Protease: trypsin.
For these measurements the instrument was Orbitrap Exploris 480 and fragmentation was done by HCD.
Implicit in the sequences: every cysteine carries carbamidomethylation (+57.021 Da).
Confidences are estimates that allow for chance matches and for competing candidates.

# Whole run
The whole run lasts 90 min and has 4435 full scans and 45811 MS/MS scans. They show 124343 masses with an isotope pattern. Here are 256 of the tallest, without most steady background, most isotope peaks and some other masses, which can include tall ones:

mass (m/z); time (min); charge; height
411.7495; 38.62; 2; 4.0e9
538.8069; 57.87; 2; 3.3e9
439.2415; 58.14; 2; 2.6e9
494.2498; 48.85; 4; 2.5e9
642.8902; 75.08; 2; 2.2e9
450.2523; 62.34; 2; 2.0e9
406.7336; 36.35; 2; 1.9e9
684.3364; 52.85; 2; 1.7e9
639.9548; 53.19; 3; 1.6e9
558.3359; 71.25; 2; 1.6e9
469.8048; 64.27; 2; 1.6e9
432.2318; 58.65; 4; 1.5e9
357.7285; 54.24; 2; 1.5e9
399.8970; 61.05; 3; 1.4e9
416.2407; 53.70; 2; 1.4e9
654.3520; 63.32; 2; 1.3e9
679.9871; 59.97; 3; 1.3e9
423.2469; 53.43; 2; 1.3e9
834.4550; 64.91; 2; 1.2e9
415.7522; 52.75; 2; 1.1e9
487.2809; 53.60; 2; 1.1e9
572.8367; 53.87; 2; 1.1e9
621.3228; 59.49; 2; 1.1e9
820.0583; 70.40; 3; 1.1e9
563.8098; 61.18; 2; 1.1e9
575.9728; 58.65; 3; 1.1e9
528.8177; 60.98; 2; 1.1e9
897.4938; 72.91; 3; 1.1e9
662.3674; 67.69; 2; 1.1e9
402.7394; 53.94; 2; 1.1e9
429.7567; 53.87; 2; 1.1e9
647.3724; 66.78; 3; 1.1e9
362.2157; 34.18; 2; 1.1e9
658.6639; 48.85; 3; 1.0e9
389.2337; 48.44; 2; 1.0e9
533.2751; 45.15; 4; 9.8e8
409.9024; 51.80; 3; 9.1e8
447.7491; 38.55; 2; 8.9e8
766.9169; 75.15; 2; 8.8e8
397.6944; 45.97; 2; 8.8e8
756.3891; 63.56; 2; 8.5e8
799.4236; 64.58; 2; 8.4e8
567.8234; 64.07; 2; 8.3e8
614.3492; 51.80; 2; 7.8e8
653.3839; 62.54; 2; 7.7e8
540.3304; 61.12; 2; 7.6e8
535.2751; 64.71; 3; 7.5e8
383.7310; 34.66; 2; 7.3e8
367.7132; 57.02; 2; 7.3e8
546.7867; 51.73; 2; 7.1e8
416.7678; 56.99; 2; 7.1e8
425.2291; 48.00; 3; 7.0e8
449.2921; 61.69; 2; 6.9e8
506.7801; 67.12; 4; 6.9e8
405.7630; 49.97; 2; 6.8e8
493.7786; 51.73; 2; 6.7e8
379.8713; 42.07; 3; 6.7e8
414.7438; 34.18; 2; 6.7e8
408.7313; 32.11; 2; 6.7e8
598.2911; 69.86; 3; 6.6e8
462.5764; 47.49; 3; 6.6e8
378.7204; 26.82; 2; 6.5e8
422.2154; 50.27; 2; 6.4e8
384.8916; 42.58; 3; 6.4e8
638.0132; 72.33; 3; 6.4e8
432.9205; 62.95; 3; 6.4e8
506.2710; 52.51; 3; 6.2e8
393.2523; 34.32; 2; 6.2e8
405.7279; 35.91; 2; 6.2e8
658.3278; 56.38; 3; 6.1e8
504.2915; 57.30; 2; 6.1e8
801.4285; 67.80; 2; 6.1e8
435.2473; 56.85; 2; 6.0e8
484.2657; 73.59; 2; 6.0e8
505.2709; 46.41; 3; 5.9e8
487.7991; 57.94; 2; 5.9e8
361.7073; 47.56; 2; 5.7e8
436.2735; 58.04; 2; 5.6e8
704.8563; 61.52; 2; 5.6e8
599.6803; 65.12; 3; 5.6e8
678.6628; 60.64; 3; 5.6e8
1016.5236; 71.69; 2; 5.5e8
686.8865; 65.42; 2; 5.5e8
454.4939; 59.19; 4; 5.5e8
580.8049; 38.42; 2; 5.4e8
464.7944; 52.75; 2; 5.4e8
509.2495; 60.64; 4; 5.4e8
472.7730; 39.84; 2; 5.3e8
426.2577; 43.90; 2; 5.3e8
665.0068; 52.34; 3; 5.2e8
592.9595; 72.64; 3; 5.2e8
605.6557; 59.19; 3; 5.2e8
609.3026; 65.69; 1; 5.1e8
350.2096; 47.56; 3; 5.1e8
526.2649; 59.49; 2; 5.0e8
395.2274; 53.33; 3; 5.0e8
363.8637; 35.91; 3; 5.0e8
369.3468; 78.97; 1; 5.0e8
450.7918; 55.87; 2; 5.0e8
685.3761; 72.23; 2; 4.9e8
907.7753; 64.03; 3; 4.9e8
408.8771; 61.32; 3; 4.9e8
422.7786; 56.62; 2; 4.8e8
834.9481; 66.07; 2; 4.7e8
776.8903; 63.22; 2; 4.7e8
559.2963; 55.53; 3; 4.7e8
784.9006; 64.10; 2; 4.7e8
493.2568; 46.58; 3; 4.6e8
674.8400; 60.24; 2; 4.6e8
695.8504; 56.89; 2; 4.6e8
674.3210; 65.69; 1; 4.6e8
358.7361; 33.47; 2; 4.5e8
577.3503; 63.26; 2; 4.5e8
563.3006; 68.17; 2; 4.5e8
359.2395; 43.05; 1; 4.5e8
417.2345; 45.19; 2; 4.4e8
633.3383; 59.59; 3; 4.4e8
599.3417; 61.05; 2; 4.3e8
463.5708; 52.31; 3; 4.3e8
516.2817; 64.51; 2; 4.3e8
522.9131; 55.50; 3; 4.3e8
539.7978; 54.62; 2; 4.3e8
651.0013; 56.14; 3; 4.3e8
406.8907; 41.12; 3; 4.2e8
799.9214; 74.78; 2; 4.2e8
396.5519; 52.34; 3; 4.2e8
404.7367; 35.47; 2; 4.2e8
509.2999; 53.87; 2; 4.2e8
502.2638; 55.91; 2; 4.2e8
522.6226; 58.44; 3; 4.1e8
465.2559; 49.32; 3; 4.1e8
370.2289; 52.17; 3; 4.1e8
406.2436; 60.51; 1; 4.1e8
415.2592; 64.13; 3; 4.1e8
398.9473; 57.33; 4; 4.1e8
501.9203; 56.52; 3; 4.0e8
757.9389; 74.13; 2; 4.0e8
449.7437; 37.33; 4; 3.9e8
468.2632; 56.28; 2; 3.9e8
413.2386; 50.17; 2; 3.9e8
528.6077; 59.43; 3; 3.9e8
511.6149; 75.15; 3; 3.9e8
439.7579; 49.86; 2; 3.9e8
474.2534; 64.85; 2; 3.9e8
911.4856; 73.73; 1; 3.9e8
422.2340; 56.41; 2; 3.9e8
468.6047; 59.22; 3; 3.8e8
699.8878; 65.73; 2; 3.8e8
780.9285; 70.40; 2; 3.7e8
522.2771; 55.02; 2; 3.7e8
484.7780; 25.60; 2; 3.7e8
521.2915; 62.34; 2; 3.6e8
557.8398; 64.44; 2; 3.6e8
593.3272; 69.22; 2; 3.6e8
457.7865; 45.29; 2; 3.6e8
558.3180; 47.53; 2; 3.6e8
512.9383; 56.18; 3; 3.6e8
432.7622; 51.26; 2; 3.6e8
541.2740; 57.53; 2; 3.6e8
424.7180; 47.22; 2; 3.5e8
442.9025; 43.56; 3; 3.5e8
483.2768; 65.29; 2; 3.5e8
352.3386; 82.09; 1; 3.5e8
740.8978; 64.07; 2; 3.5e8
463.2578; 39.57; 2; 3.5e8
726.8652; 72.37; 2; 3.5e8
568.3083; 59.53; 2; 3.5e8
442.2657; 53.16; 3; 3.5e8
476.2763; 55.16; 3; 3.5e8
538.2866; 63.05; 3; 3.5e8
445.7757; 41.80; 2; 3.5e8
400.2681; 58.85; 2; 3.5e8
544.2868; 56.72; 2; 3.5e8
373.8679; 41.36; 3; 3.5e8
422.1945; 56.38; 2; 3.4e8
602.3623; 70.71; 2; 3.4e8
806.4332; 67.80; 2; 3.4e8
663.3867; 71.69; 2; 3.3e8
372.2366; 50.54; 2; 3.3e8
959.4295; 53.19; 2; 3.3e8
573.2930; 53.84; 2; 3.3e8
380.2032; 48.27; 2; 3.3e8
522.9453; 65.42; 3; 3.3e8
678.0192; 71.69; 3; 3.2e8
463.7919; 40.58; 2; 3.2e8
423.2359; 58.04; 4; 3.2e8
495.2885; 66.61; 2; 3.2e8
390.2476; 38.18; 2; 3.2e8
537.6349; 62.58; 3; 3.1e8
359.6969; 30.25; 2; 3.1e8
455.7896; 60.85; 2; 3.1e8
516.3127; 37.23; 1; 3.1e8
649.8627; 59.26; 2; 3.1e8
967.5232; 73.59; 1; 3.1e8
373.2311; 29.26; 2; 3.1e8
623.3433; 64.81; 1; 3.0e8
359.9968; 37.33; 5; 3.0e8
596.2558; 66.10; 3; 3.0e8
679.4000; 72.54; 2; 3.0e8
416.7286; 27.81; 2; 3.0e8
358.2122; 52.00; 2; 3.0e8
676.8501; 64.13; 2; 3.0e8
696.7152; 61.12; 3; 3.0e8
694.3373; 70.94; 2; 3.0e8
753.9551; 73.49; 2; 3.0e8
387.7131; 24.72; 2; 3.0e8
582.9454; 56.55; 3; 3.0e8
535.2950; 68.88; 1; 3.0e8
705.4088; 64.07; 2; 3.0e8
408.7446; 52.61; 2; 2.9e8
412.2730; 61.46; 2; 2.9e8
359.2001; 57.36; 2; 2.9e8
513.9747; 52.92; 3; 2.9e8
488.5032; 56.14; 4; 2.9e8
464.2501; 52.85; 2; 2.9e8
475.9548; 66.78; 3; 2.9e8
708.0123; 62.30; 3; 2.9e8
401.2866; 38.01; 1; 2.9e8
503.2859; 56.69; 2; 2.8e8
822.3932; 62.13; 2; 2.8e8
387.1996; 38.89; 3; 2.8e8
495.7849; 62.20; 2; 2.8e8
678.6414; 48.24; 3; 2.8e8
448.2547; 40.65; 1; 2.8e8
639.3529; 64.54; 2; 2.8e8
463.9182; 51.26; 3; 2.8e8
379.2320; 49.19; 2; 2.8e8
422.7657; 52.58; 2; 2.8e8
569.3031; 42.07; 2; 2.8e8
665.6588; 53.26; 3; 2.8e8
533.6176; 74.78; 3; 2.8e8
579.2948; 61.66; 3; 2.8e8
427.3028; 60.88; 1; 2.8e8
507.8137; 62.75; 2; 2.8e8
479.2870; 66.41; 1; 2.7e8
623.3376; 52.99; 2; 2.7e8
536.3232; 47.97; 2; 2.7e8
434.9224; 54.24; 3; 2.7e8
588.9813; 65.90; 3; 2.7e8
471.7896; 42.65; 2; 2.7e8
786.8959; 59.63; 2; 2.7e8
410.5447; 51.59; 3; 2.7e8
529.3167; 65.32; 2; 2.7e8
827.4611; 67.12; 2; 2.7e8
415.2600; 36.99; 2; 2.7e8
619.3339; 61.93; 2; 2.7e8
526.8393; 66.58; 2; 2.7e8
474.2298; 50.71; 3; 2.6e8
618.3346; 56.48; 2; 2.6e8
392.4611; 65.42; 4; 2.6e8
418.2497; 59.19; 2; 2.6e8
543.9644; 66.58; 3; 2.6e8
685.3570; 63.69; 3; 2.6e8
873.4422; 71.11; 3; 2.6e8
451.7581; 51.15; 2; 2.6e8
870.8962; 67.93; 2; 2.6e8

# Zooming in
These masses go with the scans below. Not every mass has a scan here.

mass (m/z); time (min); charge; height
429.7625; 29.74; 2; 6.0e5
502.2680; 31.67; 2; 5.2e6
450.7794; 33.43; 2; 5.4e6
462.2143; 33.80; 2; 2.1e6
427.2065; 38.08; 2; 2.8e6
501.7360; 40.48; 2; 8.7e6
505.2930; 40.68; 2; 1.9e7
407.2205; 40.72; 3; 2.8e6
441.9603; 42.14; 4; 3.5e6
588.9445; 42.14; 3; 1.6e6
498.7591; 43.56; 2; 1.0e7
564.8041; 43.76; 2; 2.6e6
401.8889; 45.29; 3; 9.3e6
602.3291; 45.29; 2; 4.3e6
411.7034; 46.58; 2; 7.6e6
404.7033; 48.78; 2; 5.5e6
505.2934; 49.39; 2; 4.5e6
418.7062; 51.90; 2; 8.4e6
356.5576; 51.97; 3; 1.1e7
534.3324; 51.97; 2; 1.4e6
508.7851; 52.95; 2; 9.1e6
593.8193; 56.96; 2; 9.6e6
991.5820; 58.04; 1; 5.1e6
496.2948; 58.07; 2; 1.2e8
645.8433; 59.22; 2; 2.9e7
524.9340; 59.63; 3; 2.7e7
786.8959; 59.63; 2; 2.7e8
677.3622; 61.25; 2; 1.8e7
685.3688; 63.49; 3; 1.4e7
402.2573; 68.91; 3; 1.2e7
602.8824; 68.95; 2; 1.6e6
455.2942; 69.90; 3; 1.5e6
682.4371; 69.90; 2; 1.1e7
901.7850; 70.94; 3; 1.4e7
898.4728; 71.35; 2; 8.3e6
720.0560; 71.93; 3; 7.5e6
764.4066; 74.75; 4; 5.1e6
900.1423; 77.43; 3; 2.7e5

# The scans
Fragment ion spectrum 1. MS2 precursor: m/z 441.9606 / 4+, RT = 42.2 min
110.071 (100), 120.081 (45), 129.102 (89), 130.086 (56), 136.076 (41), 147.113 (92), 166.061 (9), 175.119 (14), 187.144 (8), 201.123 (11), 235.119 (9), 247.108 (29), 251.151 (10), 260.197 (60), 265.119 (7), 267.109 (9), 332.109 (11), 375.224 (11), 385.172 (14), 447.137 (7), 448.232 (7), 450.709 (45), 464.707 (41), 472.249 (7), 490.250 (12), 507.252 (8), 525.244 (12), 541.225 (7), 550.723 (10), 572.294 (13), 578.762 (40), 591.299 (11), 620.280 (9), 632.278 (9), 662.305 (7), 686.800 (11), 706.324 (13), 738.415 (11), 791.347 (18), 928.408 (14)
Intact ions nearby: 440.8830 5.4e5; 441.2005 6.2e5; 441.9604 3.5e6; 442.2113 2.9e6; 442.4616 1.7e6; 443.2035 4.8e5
Peptide call: EYIHHEHIDTDDIK
Estimated probability: 0.90
Ion assignments: {"110.071": "imm H", "129.102": "y1-H2O", "130.086": "y1-NH3", "136.076": "imm Y", "147.113": "y1", "251.151": "int IH", "260.197": "y2", "265.119": "a2", "267.109": "int HE", "332.109": "int DTD", "375.224": "y3", "447.137": "int DTDD", "464.707": "b7-H2O(2+)", "490.250": "y4", "525.244": "b4-H2O", "541.225": "int HHEH", "578.762": "b9-H2O(2+)", "591.299": "y5", "662.305": "b5-H2O", "686.800": "b11-H2O(2+)", "706.324": "y6", "791.347": "b6-H2O", "928.408": "b7-H2O"}

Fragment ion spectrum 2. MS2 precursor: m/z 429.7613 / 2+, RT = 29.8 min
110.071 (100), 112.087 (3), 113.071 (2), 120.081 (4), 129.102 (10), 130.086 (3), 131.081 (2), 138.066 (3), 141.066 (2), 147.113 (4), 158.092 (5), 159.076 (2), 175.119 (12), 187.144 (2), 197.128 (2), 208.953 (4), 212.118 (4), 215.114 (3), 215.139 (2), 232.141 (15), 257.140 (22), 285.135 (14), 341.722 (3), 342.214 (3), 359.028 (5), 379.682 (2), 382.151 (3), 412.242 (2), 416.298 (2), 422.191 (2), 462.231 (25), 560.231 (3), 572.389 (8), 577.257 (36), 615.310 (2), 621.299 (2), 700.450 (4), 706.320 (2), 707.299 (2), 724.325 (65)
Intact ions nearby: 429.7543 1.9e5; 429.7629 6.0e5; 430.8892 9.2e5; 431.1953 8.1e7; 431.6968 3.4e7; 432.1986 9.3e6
Peptide call: GTQGVIKR
Estimated probability: 0.90
Ion assignments: {"112.087": "imm R-NH3", "131.081": "a2", "141.066": "b2-H2O", "158.092": "y1-NH3", "159.076": "b2", "175.119": "y1", "342.214": "y6-NH3(2+)", "416.298": "y3", "572.389": "y5", "700.450": "y6"}

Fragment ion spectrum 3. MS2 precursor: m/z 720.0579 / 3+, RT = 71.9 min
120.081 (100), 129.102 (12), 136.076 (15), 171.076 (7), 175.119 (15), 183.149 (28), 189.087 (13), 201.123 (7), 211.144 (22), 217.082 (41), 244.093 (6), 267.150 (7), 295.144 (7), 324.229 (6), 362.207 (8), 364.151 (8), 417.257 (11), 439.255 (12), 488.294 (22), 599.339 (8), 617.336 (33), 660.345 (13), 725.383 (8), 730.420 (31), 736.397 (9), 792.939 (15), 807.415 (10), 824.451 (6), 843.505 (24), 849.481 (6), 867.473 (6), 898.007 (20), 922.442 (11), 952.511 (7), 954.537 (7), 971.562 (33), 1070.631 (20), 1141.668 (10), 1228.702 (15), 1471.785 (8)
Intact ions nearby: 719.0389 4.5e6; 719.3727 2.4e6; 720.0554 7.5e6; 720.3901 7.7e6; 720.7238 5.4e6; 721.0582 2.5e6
Peptide call: TDFPILDQSAVQLLEAGGKR
Estimated probability: 0.99
Ion assignments: {"120.081": "imm F", "175.119": "y1", "183.149": "int PI-CO", "189.087": "a2", "211.144": "int PI", "217.082": "b2", "244.093": "int DQ", "324.229": "int PIL", "364.151": "b3", "417.257": "y4", "439.255": "int PILD", "488.294": "y5", "617.336": "y6", "730.420": "y7", "736.397": "y14(2+)", "792.939": "y15(2+)", "843.505": "y8", "849.481": "y16(2+)", "898.007": "y17(2+)", "954.537": "y9-NH3", "971.562": "y9", "1070.631": "y10", "1141.668": "y11", "1228.702": "y12", "1471.785": "y14"}

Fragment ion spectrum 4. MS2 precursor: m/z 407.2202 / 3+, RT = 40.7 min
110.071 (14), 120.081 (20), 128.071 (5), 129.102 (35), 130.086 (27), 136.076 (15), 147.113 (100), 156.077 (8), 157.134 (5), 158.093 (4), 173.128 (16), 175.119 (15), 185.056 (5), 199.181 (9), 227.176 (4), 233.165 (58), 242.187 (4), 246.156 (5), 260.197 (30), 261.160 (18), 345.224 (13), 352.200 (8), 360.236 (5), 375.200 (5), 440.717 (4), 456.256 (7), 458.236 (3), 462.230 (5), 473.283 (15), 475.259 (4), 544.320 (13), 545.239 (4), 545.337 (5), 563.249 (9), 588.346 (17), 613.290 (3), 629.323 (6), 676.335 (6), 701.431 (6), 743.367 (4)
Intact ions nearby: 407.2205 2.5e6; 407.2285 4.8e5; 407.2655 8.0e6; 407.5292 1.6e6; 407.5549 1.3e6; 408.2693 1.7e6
Peptide call: unknown

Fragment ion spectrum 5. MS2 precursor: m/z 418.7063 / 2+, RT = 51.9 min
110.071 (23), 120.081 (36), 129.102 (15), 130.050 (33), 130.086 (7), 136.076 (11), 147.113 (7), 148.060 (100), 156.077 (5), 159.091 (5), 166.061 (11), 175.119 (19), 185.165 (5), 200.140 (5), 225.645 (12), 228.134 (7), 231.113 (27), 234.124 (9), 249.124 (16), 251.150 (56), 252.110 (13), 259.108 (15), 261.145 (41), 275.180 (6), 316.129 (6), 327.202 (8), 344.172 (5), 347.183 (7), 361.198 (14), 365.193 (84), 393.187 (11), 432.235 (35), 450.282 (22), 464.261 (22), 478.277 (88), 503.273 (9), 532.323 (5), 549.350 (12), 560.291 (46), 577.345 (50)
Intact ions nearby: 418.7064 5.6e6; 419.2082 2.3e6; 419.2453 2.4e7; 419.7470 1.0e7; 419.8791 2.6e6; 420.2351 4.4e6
Peptide call: EFGAAWR
Estimated probability: 0.99
Ion assignments: {"120.081": "imm F", "159.091": "imm W", "175.119": "y1", "249.124": "a2", "259.108": "b2-H2O", "316.129": "b3-H2O", "344.172": "y2-NH3", "361.198": "y2", "432.235": "y3", "503.273": "y4", "560.291": "y5"}

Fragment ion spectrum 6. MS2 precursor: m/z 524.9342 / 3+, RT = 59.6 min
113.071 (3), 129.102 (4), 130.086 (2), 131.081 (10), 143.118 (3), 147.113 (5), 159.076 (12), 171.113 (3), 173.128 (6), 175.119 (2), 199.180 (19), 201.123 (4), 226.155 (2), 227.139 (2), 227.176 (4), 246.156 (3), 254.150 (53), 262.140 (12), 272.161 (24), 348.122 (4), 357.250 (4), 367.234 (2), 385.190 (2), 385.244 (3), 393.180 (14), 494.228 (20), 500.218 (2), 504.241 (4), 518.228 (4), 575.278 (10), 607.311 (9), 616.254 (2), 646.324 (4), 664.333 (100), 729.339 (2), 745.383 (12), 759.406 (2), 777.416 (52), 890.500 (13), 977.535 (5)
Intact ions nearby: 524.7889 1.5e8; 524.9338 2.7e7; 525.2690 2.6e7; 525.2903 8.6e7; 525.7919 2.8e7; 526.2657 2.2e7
Peptide call: TGDNVEIVGLAEEAR
Estimated probability: 0.90
Ion assignments: {"131.081": "a2", "159.076": "b2", "175.119": "y1", "246.156": "y2", "504.241": "y4", "575.278": "y5", "616.254": "b6", "729.339": "b7", "745.383": "y7"}

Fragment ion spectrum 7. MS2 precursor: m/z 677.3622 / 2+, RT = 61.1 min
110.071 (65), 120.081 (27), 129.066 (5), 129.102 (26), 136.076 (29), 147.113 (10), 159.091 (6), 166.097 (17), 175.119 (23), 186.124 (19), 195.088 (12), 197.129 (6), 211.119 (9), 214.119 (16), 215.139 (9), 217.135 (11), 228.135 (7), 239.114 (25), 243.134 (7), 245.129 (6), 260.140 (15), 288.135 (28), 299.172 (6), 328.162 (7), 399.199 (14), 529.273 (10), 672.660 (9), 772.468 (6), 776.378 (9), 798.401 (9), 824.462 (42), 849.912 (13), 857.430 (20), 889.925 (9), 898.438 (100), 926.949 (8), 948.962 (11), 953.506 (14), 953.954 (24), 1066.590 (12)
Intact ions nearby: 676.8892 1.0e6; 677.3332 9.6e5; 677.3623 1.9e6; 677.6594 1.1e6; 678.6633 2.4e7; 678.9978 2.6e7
Peptide call: TWIEPVVPGAER
Estimated probability: 0.90
Ion assignments: {"159.091": "imm W", "175.119": "y1", "260.140": "a2", "288.135": "b2", "529.273": "y5", "824.462": "y8", "953.506": "y9", "1066.590": "y10"}

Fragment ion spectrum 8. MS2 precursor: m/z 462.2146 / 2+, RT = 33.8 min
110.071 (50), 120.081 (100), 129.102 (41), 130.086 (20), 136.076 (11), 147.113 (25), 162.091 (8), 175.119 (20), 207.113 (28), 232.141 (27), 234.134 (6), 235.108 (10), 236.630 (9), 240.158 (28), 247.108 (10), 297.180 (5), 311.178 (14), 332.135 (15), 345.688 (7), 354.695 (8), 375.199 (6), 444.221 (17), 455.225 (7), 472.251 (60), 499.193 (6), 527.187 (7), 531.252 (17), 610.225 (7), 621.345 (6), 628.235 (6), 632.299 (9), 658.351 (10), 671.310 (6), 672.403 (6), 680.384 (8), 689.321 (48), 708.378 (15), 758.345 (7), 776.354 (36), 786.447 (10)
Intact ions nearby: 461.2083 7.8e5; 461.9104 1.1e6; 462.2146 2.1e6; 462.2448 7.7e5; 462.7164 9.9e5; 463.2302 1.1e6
Peptide call: FSGTSPDGR
Estimated probability: 0.99
Ion assignments: {"120.081": "imm F", "175.119": "y1", "207.113": "a2", "232.141": "y2", "235.108": "b2", "444.221": "y4", "531.252": "y5", "632.299": "y6", "671.310": "y7-H2O", "689.321": "y7", "758.345": "y8-H2O", "776.354": "y8"}

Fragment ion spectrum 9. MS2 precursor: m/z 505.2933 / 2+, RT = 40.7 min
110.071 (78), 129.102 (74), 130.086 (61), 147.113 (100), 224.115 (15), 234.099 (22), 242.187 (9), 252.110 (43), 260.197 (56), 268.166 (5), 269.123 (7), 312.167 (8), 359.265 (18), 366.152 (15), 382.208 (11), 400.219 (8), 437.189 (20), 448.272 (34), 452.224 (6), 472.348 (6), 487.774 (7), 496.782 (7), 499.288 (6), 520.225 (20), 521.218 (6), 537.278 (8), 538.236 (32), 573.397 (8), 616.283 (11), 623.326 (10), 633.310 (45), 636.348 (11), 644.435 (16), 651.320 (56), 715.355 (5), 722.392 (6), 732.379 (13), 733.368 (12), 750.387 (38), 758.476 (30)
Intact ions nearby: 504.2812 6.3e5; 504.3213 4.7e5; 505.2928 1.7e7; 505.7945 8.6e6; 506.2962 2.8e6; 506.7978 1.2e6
Peptide call: GGHNATIVLK
Estimated probability: 0.99
Ion assignments: {"110.071": "imm H", "129.102": "y1-H2O", "130.086": "y1-NH3", "147.113": "y1", "224.115": "a3", "234.099": "b3-H2O", "242.187": "y2-H2O", "252.110": "b3", "260.197": "y2", "359.265": "y3", "366.152": "b4", "400.219": "int NATI", "437.189": "b5", "448.272": "y8(2+)", "472.348": "y4", "496.782": "p-NH3(2+)", "520.225": "b6-H2O", "538.236": "b6", "573.397": "y5", "623.326": "a7", "633.310": "b7-H2O", "644.435": "y6", "651.320": "b7", "722.392": "a8", "732.379": "b8-H2O", "733.368": "b8-NH3", "750.387": "b8", "758.476": "y7"}

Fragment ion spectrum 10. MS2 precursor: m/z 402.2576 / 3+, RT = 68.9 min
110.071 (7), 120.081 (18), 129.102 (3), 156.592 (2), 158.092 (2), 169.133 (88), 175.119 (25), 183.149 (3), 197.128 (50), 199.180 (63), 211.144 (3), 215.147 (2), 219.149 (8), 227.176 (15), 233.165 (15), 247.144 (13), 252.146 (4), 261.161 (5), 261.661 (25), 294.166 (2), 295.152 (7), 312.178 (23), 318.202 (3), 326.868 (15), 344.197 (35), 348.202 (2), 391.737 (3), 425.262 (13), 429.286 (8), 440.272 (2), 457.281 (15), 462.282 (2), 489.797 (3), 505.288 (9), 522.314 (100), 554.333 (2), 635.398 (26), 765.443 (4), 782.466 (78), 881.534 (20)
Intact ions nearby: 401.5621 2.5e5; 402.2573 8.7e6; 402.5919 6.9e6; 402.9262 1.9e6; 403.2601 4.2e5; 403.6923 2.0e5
Peptide call: LLPVFLPLHR
Estimated probability: 0.99
Ion assignments: {"110.071": "imm H", "120.081": "imm F", "156.592": "y2(2+)", "158.092": "y1-NH3", "169.133": "int PV-CO", "175.119": "y1", "183.149": "int LP-CO", "197.128": "int PV", "199.180": "a2", "211.144": "int LP", "219.149": "int VF-CO", "227.176": "b2", "233.165": "int FL-CO", "247.144": "int VF", "261.161": "int FL", "261.661": "y4(2+)", "294.166": "y2-H2O", "295.152": "y2-NH3", "312.178": "y2", "318.202": "y5(2+)", "326.868": "y8(3+)", "344.197": "int PVF", "348.202": "int PLH", "391.737": "y6(2+)", "425.262": "y3", "457.281": "int LPVF", "489.797": "y8(2+)", "505.288": "y4-NH3", "522.314": "y4", "554.333": "int PVFLP", "635.398": "y5", "765.443": "y6-NH3", "782.466": "y6", "881.534": "y7"}

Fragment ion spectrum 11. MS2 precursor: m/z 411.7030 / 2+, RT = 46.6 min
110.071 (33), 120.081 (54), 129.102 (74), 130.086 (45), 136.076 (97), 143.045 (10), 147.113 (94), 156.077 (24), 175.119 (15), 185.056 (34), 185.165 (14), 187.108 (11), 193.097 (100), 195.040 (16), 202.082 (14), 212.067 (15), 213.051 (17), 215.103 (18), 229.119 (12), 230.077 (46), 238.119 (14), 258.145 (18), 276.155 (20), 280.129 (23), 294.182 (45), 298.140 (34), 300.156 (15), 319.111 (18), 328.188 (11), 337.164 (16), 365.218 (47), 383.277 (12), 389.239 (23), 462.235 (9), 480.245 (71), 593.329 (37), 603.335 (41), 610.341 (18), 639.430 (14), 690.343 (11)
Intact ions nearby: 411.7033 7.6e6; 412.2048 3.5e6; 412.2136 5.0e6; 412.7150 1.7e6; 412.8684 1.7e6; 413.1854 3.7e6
Peptide call: DNIDAFK
Estimated probability: 0.99
Ion assignments: {"120.081": "imm F", "129.102": "y1-H2O", "130.086": "y1-NH3", "147.113": "y1", "202.082": "a2", "212.067": "b2-H2O", "213.051": "b2-NH3", "229.119": "int ID", "230.077": "b2", "294.182": "y2", "300.156": "int IDA", "365.218": "y3", "462.235": "y4-H2O", "480.245": "y4", "593.329": "y5", "690.343": "y6-NH3"}

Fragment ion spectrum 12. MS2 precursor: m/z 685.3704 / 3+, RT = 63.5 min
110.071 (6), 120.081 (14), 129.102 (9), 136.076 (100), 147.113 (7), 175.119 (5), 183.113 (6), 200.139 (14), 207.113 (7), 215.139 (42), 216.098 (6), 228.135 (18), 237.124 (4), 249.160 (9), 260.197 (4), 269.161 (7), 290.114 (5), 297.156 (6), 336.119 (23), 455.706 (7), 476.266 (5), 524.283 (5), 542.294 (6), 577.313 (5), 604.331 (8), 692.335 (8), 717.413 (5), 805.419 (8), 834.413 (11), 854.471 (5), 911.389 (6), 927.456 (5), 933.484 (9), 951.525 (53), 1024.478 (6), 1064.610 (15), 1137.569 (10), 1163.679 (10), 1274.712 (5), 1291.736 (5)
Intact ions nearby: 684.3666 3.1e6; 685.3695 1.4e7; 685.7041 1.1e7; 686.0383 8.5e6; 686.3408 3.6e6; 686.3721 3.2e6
Peptide call: GDYLGGTVQVIPHITNEIK
Estimated probability: 0.99
Ion assignments: {"110.071": "imm H", "129.102": "y1-H2O", "136.076": "imm Y", "147.113": "y1", "200.139": "int VQ-CO", "215.139": "int IT", "216.098": "int TN", "228.135": "int VQ", "260.197": "y2", "336.119": "b3", "476.266": "y8(2+)", "604.331": "y5", "692.335": "int PHITNE", "717.413": "y6", "854.471": "y7", "951.525": "y8", "1064.610": "y9", "1163.679": "y10", "1274.712": "y11-NH3", "1291.736": "y11"}

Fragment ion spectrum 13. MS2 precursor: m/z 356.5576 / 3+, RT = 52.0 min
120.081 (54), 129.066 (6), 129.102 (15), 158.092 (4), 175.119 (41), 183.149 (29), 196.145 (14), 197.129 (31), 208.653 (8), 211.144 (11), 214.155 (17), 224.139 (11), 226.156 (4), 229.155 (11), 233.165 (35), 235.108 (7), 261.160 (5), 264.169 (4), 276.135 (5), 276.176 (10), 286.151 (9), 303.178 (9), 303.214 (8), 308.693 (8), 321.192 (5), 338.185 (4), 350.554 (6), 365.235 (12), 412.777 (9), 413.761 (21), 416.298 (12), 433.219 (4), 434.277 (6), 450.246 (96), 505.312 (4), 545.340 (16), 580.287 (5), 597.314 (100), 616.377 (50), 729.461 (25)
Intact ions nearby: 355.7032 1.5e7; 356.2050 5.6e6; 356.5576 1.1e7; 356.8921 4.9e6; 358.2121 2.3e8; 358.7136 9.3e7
Peptide call: QLPLAELKR
Estimated probability: 0.99
Ion assignments: {"158.092": "y1-NH3", "175.119": "y1", "208.653": "y3(2+)", "214.155": "a2", "224.139": "b2-H2O", "264.169": "y4-H2O(2+)", "276.176": "y7(3+)", "303.214": "y2", "308.693": "y5(2+)", "321.192": "b3-H2O", "350.554": "p-H2O(3+)", "365.235": "y6(2+)", "413.761": "y7(2+)", "416.298": "y3", "434.277": "b4-H2O", "505.312": "b5-H2O", "545.340": "y4", "616.377": "y5", "729.461": "y6"}

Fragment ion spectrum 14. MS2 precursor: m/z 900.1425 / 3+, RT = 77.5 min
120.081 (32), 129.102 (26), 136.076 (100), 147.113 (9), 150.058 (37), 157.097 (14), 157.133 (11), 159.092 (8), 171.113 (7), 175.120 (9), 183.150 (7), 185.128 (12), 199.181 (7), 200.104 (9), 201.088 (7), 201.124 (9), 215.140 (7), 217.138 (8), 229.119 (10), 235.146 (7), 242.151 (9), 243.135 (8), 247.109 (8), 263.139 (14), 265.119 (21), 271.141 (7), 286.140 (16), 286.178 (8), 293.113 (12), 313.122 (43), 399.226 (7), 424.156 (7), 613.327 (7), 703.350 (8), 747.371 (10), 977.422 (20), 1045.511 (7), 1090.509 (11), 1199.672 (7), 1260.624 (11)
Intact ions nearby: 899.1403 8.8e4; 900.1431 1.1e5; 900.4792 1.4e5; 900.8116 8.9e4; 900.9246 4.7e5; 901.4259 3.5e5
Peptide call: AGAALVLAGLVSEGTTEIDNIYHIDR
Estimated probability: 0.60
Could also be: other [0.40]
Ion assignments: {"136.076": "imm Y", "175.120": "y1", "200.104": "b3", "242.151": "int LAG", "271.141": "b4", "703.350": "y5", "1045.511": "y8"}

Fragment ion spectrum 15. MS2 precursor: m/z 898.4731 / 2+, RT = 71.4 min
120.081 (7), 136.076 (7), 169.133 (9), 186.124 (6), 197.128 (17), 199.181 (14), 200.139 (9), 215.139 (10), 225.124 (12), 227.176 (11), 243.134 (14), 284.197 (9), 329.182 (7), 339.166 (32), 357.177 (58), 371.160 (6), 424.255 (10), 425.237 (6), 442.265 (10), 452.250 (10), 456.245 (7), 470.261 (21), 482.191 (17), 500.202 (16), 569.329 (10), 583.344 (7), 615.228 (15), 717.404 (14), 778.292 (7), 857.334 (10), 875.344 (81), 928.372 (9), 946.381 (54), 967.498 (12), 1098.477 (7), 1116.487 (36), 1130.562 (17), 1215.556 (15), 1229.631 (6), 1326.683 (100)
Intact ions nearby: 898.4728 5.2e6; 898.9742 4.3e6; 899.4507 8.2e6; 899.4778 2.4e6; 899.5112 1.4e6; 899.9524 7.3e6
Peptide call: ELNIPVYSYPQFLGR
Estimated probability: 0.99
Ion assignments: {"120.081": "imm F", "136.076": "imm Y", "169.133": "int PV-CO", "197.128": "int PV", "215.139": "a2", "225.124": "b2-H2O", "243.134": "b2", "329.182": "a3", "339.166": "b3-H2O", "357.177": "b3", "424.255": "int NIPV", "442.265": "a4", "452.250": "b4-H2O", "470.261": "b4", "717.404": "y6", "967.498": "y8", "1130.562": "y9", "1229.631": "y10", "1326.683": "y11"}

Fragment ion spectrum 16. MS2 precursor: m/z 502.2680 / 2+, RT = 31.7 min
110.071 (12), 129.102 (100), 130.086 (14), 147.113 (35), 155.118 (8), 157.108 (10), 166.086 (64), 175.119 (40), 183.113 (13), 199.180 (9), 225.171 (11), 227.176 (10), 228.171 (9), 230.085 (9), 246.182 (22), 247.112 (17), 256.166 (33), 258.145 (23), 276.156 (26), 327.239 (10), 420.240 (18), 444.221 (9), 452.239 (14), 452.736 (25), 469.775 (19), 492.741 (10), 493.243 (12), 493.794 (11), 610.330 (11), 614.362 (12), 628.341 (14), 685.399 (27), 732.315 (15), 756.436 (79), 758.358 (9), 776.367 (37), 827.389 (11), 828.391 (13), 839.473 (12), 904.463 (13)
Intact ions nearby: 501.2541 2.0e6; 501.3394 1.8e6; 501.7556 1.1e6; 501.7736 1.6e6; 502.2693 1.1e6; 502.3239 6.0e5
Peptide call: VKEELEEK
Estimated probability: 0.98
Ion assignments: {"129.102": "y1-H2O", "130.086": "y1-NH3", "147.113": "y1", "228.171": "b2", "258.145": "y2-H2O", "276.156": "y2", "444.221": "y7-NH3(2+)", "452.736": "y7(2+)", "758.358": "y6-H2O", "776.367": "y6", "904.463": "y7"}

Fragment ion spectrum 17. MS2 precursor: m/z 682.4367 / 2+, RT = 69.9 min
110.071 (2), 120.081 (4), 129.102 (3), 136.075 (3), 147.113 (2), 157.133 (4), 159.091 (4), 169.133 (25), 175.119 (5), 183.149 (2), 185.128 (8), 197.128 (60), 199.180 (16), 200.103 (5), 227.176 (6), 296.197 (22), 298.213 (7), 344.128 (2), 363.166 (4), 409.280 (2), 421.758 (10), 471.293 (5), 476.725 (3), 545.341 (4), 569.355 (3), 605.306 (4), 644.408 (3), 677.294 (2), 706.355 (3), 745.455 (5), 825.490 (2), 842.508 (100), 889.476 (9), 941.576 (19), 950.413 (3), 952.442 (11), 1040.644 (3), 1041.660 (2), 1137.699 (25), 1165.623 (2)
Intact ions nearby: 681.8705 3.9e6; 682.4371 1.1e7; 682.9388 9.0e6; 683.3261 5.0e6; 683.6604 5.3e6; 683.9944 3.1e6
Peptide call: IIPVVPTVSLAVR
Estimated probability: 0.99
Ion assignments: {"157.133": "int LA-CO", "169.133": "int PV-CO", "175.119": "y1", "185.128": "int LA", "197.128": "int PV", "199.180": "a2", "227.176": "b2", "296.197": "int PVV", "409.280": "int IPVV", "421.758": "y8(2+)", "471.293": "y9(2+)", "545.341": "y5", "569.355": "y11(2+)", "644.408": "y6", "745.455": "y7", "825.490": "y8-NH3", "842.508": "y8", "941.576": "y9", "1040.644": "y10", "1137.699": "y11"}

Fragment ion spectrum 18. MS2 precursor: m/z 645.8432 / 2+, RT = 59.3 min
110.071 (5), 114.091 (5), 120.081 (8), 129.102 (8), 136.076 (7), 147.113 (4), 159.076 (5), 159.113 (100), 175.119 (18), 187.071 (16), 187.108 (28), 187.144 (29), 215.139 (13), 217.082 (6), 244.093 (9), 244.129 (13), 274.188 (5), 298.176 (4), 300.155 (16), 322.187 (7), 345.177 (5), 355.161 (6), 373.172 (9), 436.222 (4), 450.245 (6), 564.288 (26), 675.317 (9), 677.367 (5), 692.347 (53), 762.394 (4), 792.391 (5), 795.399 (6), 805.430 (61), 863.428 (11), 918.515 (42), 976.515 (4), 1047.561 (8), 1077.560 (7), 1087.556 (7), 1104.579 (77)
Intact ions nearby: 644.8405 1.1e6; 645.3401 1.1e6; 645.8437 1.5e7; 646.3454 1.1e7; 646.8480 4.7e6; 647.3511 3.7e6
Peptide call: SVGELLQNQFR
Estimated probability: 0.99
Ion assignments: {"120.081": "imm F", "159.076": "int GE-CO", "159.113": "a2", "175.119": "y1", "187.071": "int GE", "187.108": "b2", "244.129": "b3", "300.155": "int GEL", "322.187": "y2", "345.177": "a4", "355.161": "b4-H2O", "373.172": "b4", "450.245": "y3", "564.288": "y4", "675.317": "y5-NH3", "692.347": "y5", "805.430": "y6", "918.515": "y7", "1047.561": "y8", "1087.556": "y9-NH3", "1104.579": "y9"}

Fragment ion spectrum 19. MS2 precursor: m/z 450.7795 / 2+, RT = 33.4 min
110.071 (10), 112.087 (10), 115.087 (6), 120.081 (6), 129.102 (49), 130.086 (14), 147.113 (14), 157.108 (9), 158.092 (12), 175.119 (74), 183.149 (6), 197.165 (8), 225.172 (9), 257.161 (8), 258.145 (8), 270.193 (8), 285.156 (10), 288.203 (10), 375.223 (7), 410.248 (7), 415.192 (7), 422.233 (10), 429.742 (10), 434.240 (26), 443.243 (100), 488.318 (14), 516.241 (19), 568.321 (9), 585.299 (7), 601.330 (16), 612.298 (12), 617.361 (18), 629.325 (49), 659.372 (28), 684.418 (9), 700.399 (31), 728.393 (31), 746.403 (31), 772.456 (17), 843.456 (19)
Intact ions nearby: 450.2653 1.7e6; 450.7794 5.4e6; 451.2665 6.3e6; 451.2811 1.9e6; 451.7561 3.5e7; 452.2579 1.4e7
Peptide call: KIGQVVEK
Estimated probability: 0.90
Ion assignments: {"129.102": "y1-H2O", "130.086": "y1-NH3", "147.113": "y1", "258.145": "y2-H2O", "375.223": "y3", "659.372": "y6", "772.456": "y7"}
Probable co-eluting peptide: REETLVR [z=2] - y1 175.119, b3 415.192, y4 488.318, b4 516.241, y5 617.361, b5 629.325, b6 728.393, y6 746.403

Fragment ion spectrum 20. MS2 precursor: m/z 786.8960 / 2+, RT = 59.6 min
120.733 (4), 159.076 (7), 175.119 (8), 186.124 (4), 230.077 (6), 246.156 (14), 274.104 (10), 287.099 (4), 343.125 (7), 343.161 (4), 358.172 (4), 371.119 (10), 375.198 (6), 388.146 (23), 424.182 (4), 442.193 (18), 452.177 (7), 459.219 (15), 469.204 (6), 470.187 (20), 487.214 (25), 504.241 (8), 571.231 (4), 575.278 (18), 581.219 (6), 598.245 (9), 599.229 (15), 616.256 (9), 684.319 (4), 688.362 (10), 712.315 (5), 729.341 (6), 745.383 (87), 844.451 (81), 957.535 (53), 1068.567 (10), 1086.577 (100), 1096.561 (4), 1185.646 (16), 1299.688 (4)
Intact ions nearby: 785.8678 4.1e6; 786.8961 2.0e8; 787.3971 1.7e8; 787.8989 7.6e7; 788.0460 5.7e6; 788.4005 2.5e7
Same neutral mass as scan 6, in a different charge state and at about the same time. Recurring here: that scan's b2, b6, b7, y1, y2, y4, y5 and y7.
Peptide call: TGDNVEIVGLAEEAR
Estimated probability: 0.99
Ion assignments: {"159.076": "b2", "175.119": "y1", "230.077": "int DN", "246.156": "y2", "274.104": "b3", "287.099": "int GDN", "343.161": "int NVE", "358.172": "y3-NH3", "371.119": "b4-NH3", "375.198": "y3", "388.146": "b4", "459.219": "a5", "469.204": "b5-H2O", "470.187": "b5-NH3", "487.214": "b5", "504.241": "y4", "575.278": "y5", "598.245": "b6-H2O", "599.229": "b6-NH3", "616.256": "b6", "688.362": "y6", "712.315": "b7-NH3", "729.341": "b7", "745.383": "y7", "844.451": "y8", "957.535": "y9", "1068.567": "y10-H2O", "1086.577": "y10", "1185.646": "y11", "1299.688": "y12"}

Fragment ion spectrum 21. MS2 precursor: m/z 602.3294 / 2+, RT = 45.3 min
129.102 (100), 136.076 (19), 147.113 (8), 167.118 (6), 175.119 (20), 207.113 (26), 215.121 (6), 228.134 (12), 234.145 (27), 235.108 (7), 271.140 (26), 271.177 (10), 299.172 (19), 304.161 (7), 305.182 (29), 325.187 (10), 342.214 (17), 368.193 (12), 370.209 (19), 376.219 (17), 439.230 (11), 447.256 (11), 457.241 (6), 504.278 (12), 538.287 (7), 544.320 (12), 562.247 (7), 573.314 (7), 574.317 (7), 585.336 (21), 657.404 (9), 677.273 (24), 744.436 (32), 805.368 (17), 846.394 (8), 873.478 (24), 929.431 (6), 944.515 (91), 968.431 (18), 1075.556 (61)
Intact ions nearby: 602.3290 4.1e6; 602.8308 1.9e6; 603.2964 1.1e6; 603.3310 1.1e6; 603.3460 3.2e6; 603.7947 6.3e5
Peptide call: KMAESLAQGIR
Estimated probability: 0.99
Ion assignments: {"175.119": "y1", "271.177": "y2-NH3", "299.172": "int QGI", "370.209": "int LAQG", "538.287": "y10(2+)", "544.320": "y5", "657.404": "y6", "744.436": "y7", "873.478": "y8", "944.515": "y9", "1075.556": "y10"}

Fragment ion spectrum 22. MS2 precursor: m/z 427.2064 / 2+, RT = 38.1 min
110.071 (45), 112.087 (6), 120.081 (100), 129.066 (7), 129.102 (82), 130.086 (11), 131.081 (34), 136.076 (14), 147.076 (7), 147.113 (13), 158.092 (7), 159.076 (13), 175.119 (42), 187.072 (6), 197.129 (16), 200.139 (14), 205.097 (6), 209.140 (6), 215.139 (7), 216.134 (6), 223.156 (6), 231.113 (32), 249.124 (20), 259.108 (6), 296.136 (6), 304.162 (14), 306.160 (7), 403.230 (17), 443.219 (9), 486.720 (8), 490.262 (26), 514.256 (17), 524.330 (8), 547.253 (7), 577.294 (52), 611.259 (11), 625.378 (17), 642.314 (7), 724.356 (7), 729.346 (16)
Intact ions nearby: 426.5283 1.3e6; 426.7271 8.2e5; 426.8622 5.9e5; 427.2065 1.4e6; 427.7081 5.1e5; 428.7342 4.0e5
Peptide call: EFSSVER
Estimated probability: 0.99
Ion assignments: {"112.087": "imm R-NH3", "120.081": "imm F", "158.092": "y1-NH3", "175.119": "y1", "249.124": "a2", "259.108": "b2-H2O", "304.162": "y2", "403.230": "y3", "490.262": "y4", "577.294": "y5", "724.356": "y6"}
Probable co-eluting peptide: SAFGGESQAHMR [z=3] - b2 159.076, y2 306.160, y3 443.219, y4 514.256, y5 642.314, y6 729.346

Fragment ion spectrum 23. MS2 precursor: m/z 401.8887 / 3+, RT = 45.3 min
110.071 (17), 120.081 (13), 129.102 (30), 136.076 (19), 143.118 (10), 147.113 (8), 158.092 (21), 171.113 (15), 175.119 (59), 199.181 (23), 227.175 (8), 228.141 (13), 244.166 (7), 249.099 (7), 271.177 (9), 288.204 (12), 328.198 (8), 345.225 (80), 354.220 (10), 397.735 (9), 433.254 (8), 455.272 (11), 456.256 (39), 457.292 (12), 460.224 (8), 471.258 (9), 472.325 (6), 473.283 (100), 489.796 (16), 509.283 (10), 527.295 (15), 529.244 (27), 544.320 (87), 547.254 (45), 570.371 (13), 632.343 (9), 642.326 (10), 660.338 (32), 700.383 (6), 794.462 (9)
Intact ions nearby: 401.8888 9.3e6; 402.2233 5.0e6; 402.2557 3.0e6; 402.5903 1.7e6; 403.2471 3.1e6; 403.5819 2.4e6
Peptide call: KMAESLAQGIR
Estimated probability: 0.99
Ion assignments: {"143.118": "int GI-CO", "158.092": "y1-NH3", "171.113": "int GI", "175.119": "y1", "271.177": "y2-NH3", "288.204": "y2", "328.198": "y3-NH3", "345.225": "y3", "455.272": "y4-H2O", "456.256": "y4-NH3", "460.224": "b4", "473.283": "y4", "527.295": "y5-NH3", "529.244": "b5-H2O", "544.320": "y5", "547.254": "b5", "632.343": "a6", "642.326": "b6-H2O", "660.338": "b6"}

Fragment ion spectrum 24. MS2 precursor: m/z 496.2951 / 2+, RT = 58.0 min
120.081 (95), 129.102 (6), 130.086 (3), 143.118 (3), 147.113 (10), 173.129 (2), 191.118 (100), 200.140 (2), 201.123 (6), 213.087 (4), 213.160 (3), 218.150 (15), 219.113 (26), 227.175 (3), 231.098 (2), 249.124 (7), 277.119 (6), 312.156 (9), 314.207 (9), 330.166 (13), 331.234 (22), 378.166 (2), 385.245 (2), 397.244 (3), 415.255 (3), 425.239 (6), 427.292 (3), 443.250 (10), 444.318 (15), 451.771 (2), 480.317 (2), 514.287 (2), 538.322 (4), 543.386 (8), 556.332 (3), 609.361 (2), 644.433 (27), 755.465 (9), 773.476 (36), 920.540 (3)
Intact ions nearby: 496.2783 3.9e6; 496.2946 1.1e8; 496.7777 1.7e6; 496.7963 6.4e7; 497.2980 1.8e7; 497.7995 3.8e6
Peptide call: AFETVILAK
Estimated probability: 0.99
Ion assignments: {"120.081": "imm F", "129.102": "y1-H2O", "130.086": "y1-NH3", "147.113": "y1", "191.118": "a2", "200.140": "y2-H2O", "201.123": "y2-NH3", "213.087": "int ET-H2O", "213.160": "int VI", "218.150": "y2", "219.113": "b2", "227.175": "int IL", "231.098": "int ET", "249.124": "int FE-CO", "277.119": "int FE", "312.156": "int ETV-H2O", "314.207": "y3-NH3", "330.166": "int ETV", "331.234": "y3", "378.166": "int FET", "427.292": "y4-NH3", "443.250": "int ETVI", "444.318": "y4", "451.771": "y8-H2O(2+)", "543.386": "y5", "644.433": "y6", "755.465": "y7-H2O", "773.476": "y7", "920.540": "y8"}

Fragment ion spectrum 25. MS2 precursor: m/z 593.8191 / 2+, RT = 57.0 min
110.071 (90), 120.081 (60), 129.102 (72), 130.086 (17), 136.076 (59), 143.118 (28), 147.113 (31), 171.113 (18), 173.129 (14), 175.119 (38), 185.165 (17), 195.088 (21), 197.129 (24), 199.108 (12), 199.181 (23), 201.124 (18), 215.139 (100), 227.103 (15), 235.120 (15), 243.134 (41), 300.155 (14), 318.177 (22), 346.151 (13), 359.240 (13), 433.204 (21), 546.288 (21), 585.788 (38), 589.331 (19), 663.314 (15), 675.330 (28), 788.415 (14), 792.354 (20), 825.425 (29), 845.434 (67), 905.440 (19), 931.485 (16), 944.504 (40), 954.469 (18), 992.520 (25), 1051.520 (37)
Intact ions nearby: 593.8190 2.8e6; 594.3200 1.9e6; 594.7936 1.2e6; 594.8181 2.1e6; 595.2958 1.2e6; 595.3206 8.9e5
Peptide call: EIVGLEIDGNK
Estimated probability: 0.99
Ion assignments: {"129.102": "y1-H2O", "130.086": "y1-NH3", "147.113": "y1", "215.139": "a2", "243.134": "b2", "300.155": "int GLE", "318.177": "y3", "433.204": "y4", "546.288": "y5", "675.330": "y6", "788.415": "y7", "845.434": "y8", "944.504": "y9"}
Probable co-eluting peptide: HPEFGFDIAR [z=2] - y1 175.119, b2 235.120, y3 359.240, y7 825.425, y8 954.469, y9 1051.520

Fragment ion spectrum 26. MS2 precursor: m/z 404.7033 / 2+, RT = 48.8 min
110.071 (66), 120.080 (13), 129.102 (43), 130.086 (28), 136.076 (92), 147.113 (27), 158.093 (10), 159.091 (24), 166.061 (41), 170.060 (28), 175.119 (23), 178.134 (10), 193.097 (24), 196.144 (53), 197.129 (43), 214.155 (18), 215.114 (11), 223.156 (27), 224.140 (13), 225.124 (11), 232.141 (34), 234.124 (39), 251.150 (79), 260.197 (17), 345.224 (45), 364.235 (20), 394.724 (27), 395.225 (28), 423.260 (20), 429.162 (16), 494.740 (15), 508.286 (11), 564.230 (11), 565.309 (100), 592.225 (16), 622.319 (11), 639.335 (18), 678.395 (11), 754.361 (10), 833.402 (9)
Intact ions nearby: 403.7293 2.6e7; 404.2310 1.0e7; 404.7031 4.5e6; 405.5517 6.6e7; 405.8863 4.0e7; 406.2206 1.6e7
Peptide call: unidentified

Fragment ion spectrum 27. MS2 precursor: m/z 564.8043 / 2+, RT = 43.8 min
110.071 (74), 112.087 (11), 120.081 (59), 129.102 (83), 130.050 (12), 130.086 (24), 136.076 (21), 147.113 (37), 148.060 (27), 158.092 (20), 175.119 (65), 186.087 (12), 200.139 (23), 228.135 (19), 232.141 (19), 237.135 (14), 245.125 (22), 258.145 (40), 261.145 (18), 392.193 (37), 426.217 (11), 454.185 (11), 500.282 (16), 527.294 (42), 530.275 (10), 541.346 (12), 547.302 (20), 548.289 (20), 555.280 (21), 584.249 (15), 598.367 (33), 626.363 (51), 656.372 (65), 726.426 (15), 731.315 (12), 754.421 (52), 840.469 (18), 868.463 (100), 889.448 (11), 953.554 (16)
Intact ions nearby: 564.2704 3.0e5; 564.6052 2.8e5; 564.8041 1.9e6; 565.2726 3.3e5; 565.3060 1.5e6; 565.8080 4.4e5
Peptide call: IREQVQNIE
Estimated probability: 0.50
Could also be: IREQVQNLE [0.50]
Ion assignments for the leading candidate: {"112.087": "imm R-NH3", "130.050": "y1-H2O", "148.060": "y1", "261.145": "y2", "527.294": "b4", "598.367": "a5", "626.363": "b5", "726.426": "a6", "754.421": "b6", "840.469": "a7", "868.463": "b7"}

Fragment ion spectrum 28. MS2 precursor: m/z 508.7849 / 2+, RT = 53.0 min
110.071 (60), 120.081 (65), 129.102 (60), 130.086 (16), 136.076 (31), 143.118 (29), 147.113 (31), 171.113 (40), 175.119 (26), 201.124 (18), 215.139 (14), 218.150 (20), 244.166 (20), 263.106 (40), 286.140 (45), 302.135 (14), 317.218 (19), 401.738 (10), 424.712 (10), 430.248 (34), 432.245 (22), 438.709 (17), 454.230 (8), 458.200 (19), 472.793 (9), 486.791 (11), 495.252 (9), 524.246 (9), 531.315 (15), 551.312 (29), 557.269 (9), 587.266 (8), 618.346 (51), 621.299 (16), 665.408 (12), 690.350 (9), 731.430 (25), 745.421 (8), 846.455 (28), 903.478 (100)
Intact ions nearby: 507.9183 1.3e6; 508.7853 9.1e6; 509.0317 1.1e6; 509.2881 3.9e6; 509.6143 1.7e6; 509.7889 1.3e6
Peptide call: IGDLSVDVAK
Estimated probability: 0.99
Ion assignments: {"129.102": "y1-H2O", "130.086": "y1-NH3", "143.118": "a2", "147.113": "y1", "171.113": "b2", "201.124": "y2-NH3", "218.150": "y2", "286.140": "b3", "302.135": "int SVD", "317.218": "y3", "432.245": "y4", "531.315": "y5", "618.346": "y6", "731.430": "y7", "846.455": "y8", "903.478": "y9"}

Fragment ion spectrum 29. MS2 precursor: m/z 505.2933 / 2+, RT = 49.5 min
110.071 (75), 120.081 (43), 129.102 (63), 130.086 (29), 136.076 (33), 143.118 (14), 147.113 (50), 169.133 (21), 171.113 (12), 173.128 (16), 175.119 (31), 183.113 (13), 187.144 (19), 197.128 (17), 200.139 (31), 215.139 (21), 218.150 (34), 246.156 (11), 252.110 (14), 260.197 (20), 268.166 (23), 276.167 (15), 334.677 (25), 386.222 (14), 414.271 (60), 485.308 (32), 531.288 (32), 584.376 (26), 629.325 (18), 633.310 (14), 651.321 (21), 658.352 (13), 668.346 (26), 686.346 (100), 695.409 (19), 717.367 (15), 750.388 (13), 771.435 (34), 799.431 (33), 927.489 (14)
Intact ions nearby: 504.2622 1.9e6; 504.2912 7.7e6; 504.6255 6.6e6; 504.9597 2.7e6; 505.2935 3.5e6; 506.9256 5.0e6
Same precursor as scan 9, but 9 min later. Shared peaks include scan 9's b3, b7, b8, y1 and y2.
Peptide call: GGHNATIVLK
Estimated probability: 0.80
Could also be: other [0.20]
Ion assignments: {"110.071": "imm H", "129.102": "y1-H2O", "130.086": "y1-NH3", "147.113": "y1", "252.110": "b3", "260.197": "y2", "633.310": "b7-H2O", "651.321": "b7", "750.388": "b8"}

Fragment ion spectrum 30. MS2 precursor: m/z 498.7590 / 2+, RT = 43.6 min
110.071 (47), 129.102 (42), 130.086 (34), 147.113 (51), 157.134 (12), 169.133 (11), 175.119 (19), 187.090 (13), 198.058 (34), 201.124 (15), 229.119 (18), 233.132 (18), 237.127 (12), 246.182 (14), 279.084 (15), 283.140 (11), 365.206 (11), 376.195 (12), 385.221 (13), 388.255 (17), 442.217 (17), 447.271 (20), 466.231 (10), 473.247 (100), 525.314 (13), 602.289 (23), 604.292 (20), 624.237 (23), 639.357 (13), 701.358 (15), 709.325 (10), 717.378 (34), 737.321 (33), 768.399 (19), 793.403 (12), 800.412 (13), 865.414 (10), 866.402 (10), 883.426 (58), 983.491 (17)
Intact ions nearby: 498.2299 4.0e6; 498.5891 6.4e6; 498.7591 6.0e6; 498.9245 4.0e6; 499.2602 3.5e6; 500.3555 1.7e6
Peptide call: IDENHGAIK
Estimated probability: 0.99
Ion assignments: {"110.071": "imm H", "129.102": "y1-H2O", "130.086": "y1-NH3", "147.113": "y1", "201.124": "a2", "229.119": "b2", "388.255": "y4", "442.217": "y8(2+)", "525.314": "y5", "639.357": "y6", "709.325": "a7", "737.321": "b7", "768.399": "y7", "865.414": "y8-H2O", "866.402": "y8-NH3", "883.426": "y8"}

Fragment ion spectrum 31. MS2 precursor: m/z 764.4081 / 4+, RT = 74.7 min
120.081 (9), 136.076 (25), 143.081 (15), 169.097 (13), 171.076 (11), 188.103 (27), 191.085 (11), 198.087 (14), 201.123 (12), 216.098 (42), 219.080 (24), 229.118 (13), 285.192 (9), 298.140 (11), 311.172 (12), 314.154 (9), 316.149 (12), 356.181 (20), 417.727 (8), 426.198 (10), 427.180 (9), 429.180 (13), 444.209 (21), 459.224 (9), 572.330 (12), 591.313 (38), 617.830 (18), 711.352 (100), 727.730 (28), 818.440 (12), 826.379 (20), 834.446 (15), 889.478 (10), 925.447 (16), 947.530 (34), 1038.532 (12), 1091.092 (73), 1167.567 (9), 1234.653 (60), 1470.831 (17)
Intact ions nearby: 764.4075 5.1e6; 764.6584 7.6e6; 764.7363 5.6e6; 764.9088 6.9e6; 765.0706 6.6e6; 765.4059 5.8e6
Peptide call: NTLDLSMVPALQSLSHLPVIVDPSHGTGR
Estimated probability: 0.90
Ion assignments: {"169.097": "int PA", "188.103": "a2", "191.085": "int SM-CO", "198.087": "b2-H2O", "201.123": "int LS", "216.098": "b2", "219.080": "int SM", "229.118": "int LD", "298.140": "int DLS-H2O", "311.172": "b3-H2O", "316.149": "int DLS", "356.181": "y7(2+)", "426.198": "b4-H2O", "427.180": "b4-NH3", "444.209": "b4", "591.313": "y17(3+)", "617.830": "y12(2+)", "711.352": "y7", "727.730": "y21(3+)", "826.379": "y8", "834.446": "y16-NH3(2+)", "925.447": "y9", "1038.532": "y10", "1091.092": "y21(2+)", "1234.653": "y12"}

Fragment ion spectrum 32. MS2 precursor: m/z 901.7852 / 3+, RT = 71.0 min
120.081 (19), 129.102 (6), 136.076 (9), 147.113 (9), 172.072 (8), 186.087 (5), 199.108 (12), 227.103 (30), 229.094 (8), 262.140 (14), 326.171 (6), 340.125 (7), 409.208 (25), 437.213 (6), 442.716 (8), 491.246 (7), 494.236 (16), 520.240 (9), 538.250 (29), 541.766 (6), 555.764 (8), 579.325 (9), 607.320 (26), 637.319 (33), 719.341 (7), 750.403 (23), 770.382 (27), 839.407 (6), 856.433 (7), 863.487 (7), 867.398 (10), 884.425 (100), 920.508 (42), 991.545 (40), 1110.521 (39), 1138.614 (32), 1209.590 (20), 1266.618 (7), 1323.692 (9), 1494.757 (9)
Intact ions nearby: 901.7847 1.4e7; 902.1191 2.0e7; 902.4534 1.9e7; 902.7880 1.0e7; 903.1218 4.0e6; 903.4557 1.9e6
Peptide call: AIDHGIYNPEVGNGQFAGLIVEFDK
Estimated probability: 0.99
Ion assignments: {"120.081": "imm F", "129.102": "y1-H2O", "136.076": "imm Y", "147.113": "y1", "172.072": "int GN", "186.087": "int GQ", "199.108": "int PE-CO", "227.103": "int PE", "229.094": "int GNG", "262.140": "y2", "326.171": "int PEV", "409.208": "y3", "437.213": "b4", "442.716": "b8(2+)", "491.246": "b9(2+)", "494.236": "b5", "520.240": "y4-H2O", "538.250": "y4", "555.764": "b10(2+)", "579.325": "a6", "607.320": "b6", "637.319": "y5", "719.341": "b14(2+)", "750.403": "y6", "770.382": "b7", "856.433": "a8", "863.487": "y7", "867.398": "b8-NH3", "884.425": "b8", "920.508": "y8", "991.545": "y9", "1110.521": "b10", "1138.614": "y10", "1209.590": "b11", "1266.618": "b12", "1323.692": "y12", "1494.757": "y14"}

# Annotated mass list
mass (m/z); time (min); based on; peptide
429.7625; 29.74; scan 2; GTQGVIKR
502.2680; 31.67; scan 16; VKEELEEK
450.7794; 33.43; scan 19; KIGQVVEK
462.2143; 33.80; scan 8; FSGTSPDGR
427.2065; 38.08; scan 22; EFSSVER
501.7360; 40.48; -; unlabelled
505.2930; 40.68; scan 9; GGHNATIVLK
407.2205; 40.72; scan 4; unlabelled
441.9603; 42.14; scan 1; EYIHHEHIDTDDIK
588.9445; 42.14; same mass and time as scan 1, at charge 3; EYIHHEHIDTDDIK
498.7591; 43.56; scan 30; IDENHGAIK
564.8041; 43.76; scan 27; IREQVQNIE (I or L uncertain)
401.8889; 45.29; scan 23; KMAESLAQGIR
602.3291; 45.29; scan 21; KMAESLAQGIR
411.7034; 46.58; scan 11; DNIDAFK
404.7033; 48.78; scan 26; unlabelled
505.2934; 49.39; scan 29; GGHNATIVLK (uncertain)
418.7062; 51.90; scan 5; EFGAAWR
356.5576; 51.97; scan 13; QLPLAELKR
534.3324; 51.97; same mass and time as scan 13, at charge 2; QLPLAELKR
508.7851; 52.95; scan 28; IGDLSVDVAK
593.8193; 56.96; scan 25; EIVGLEIDGNK
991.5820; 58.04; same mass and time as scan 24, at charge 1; AFETVILAK
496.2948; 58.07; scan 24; AFETVILAK
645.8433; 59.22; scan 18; SVGELLQNQFR
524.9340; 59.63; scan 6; TGDNVEIVGLAEEAR
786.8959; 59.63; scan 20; TGDNVEIVGLAEEAR
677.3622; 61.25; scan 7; TWIEPVVPGAER
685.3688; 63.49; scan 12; GDYLGGTVQVIPHITNEIK
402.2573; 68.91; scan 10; LLPVFLPLHR
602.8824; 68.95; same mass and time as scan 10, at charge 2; LLPVFLPLHR
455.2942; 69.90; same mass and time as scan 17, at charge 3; IIPVVPTVSLAVR
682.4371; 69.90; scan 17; IIPVVPTVSLAVR
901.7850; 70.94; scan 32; AIDHGIYNPEVGNGQFAGLIVEFDK
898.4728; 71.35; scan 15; ELNIPVYSYPQFLGR
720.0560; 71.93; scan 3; TDFPILDQSAVQLLEAGGKR
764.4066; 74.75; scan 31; NTLDLSMVPALQSLSHLPVIVDPSHGTGR
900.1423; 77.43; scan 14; AGAALVLAGLVSEGTTEIDNIYHIDR (uncertain)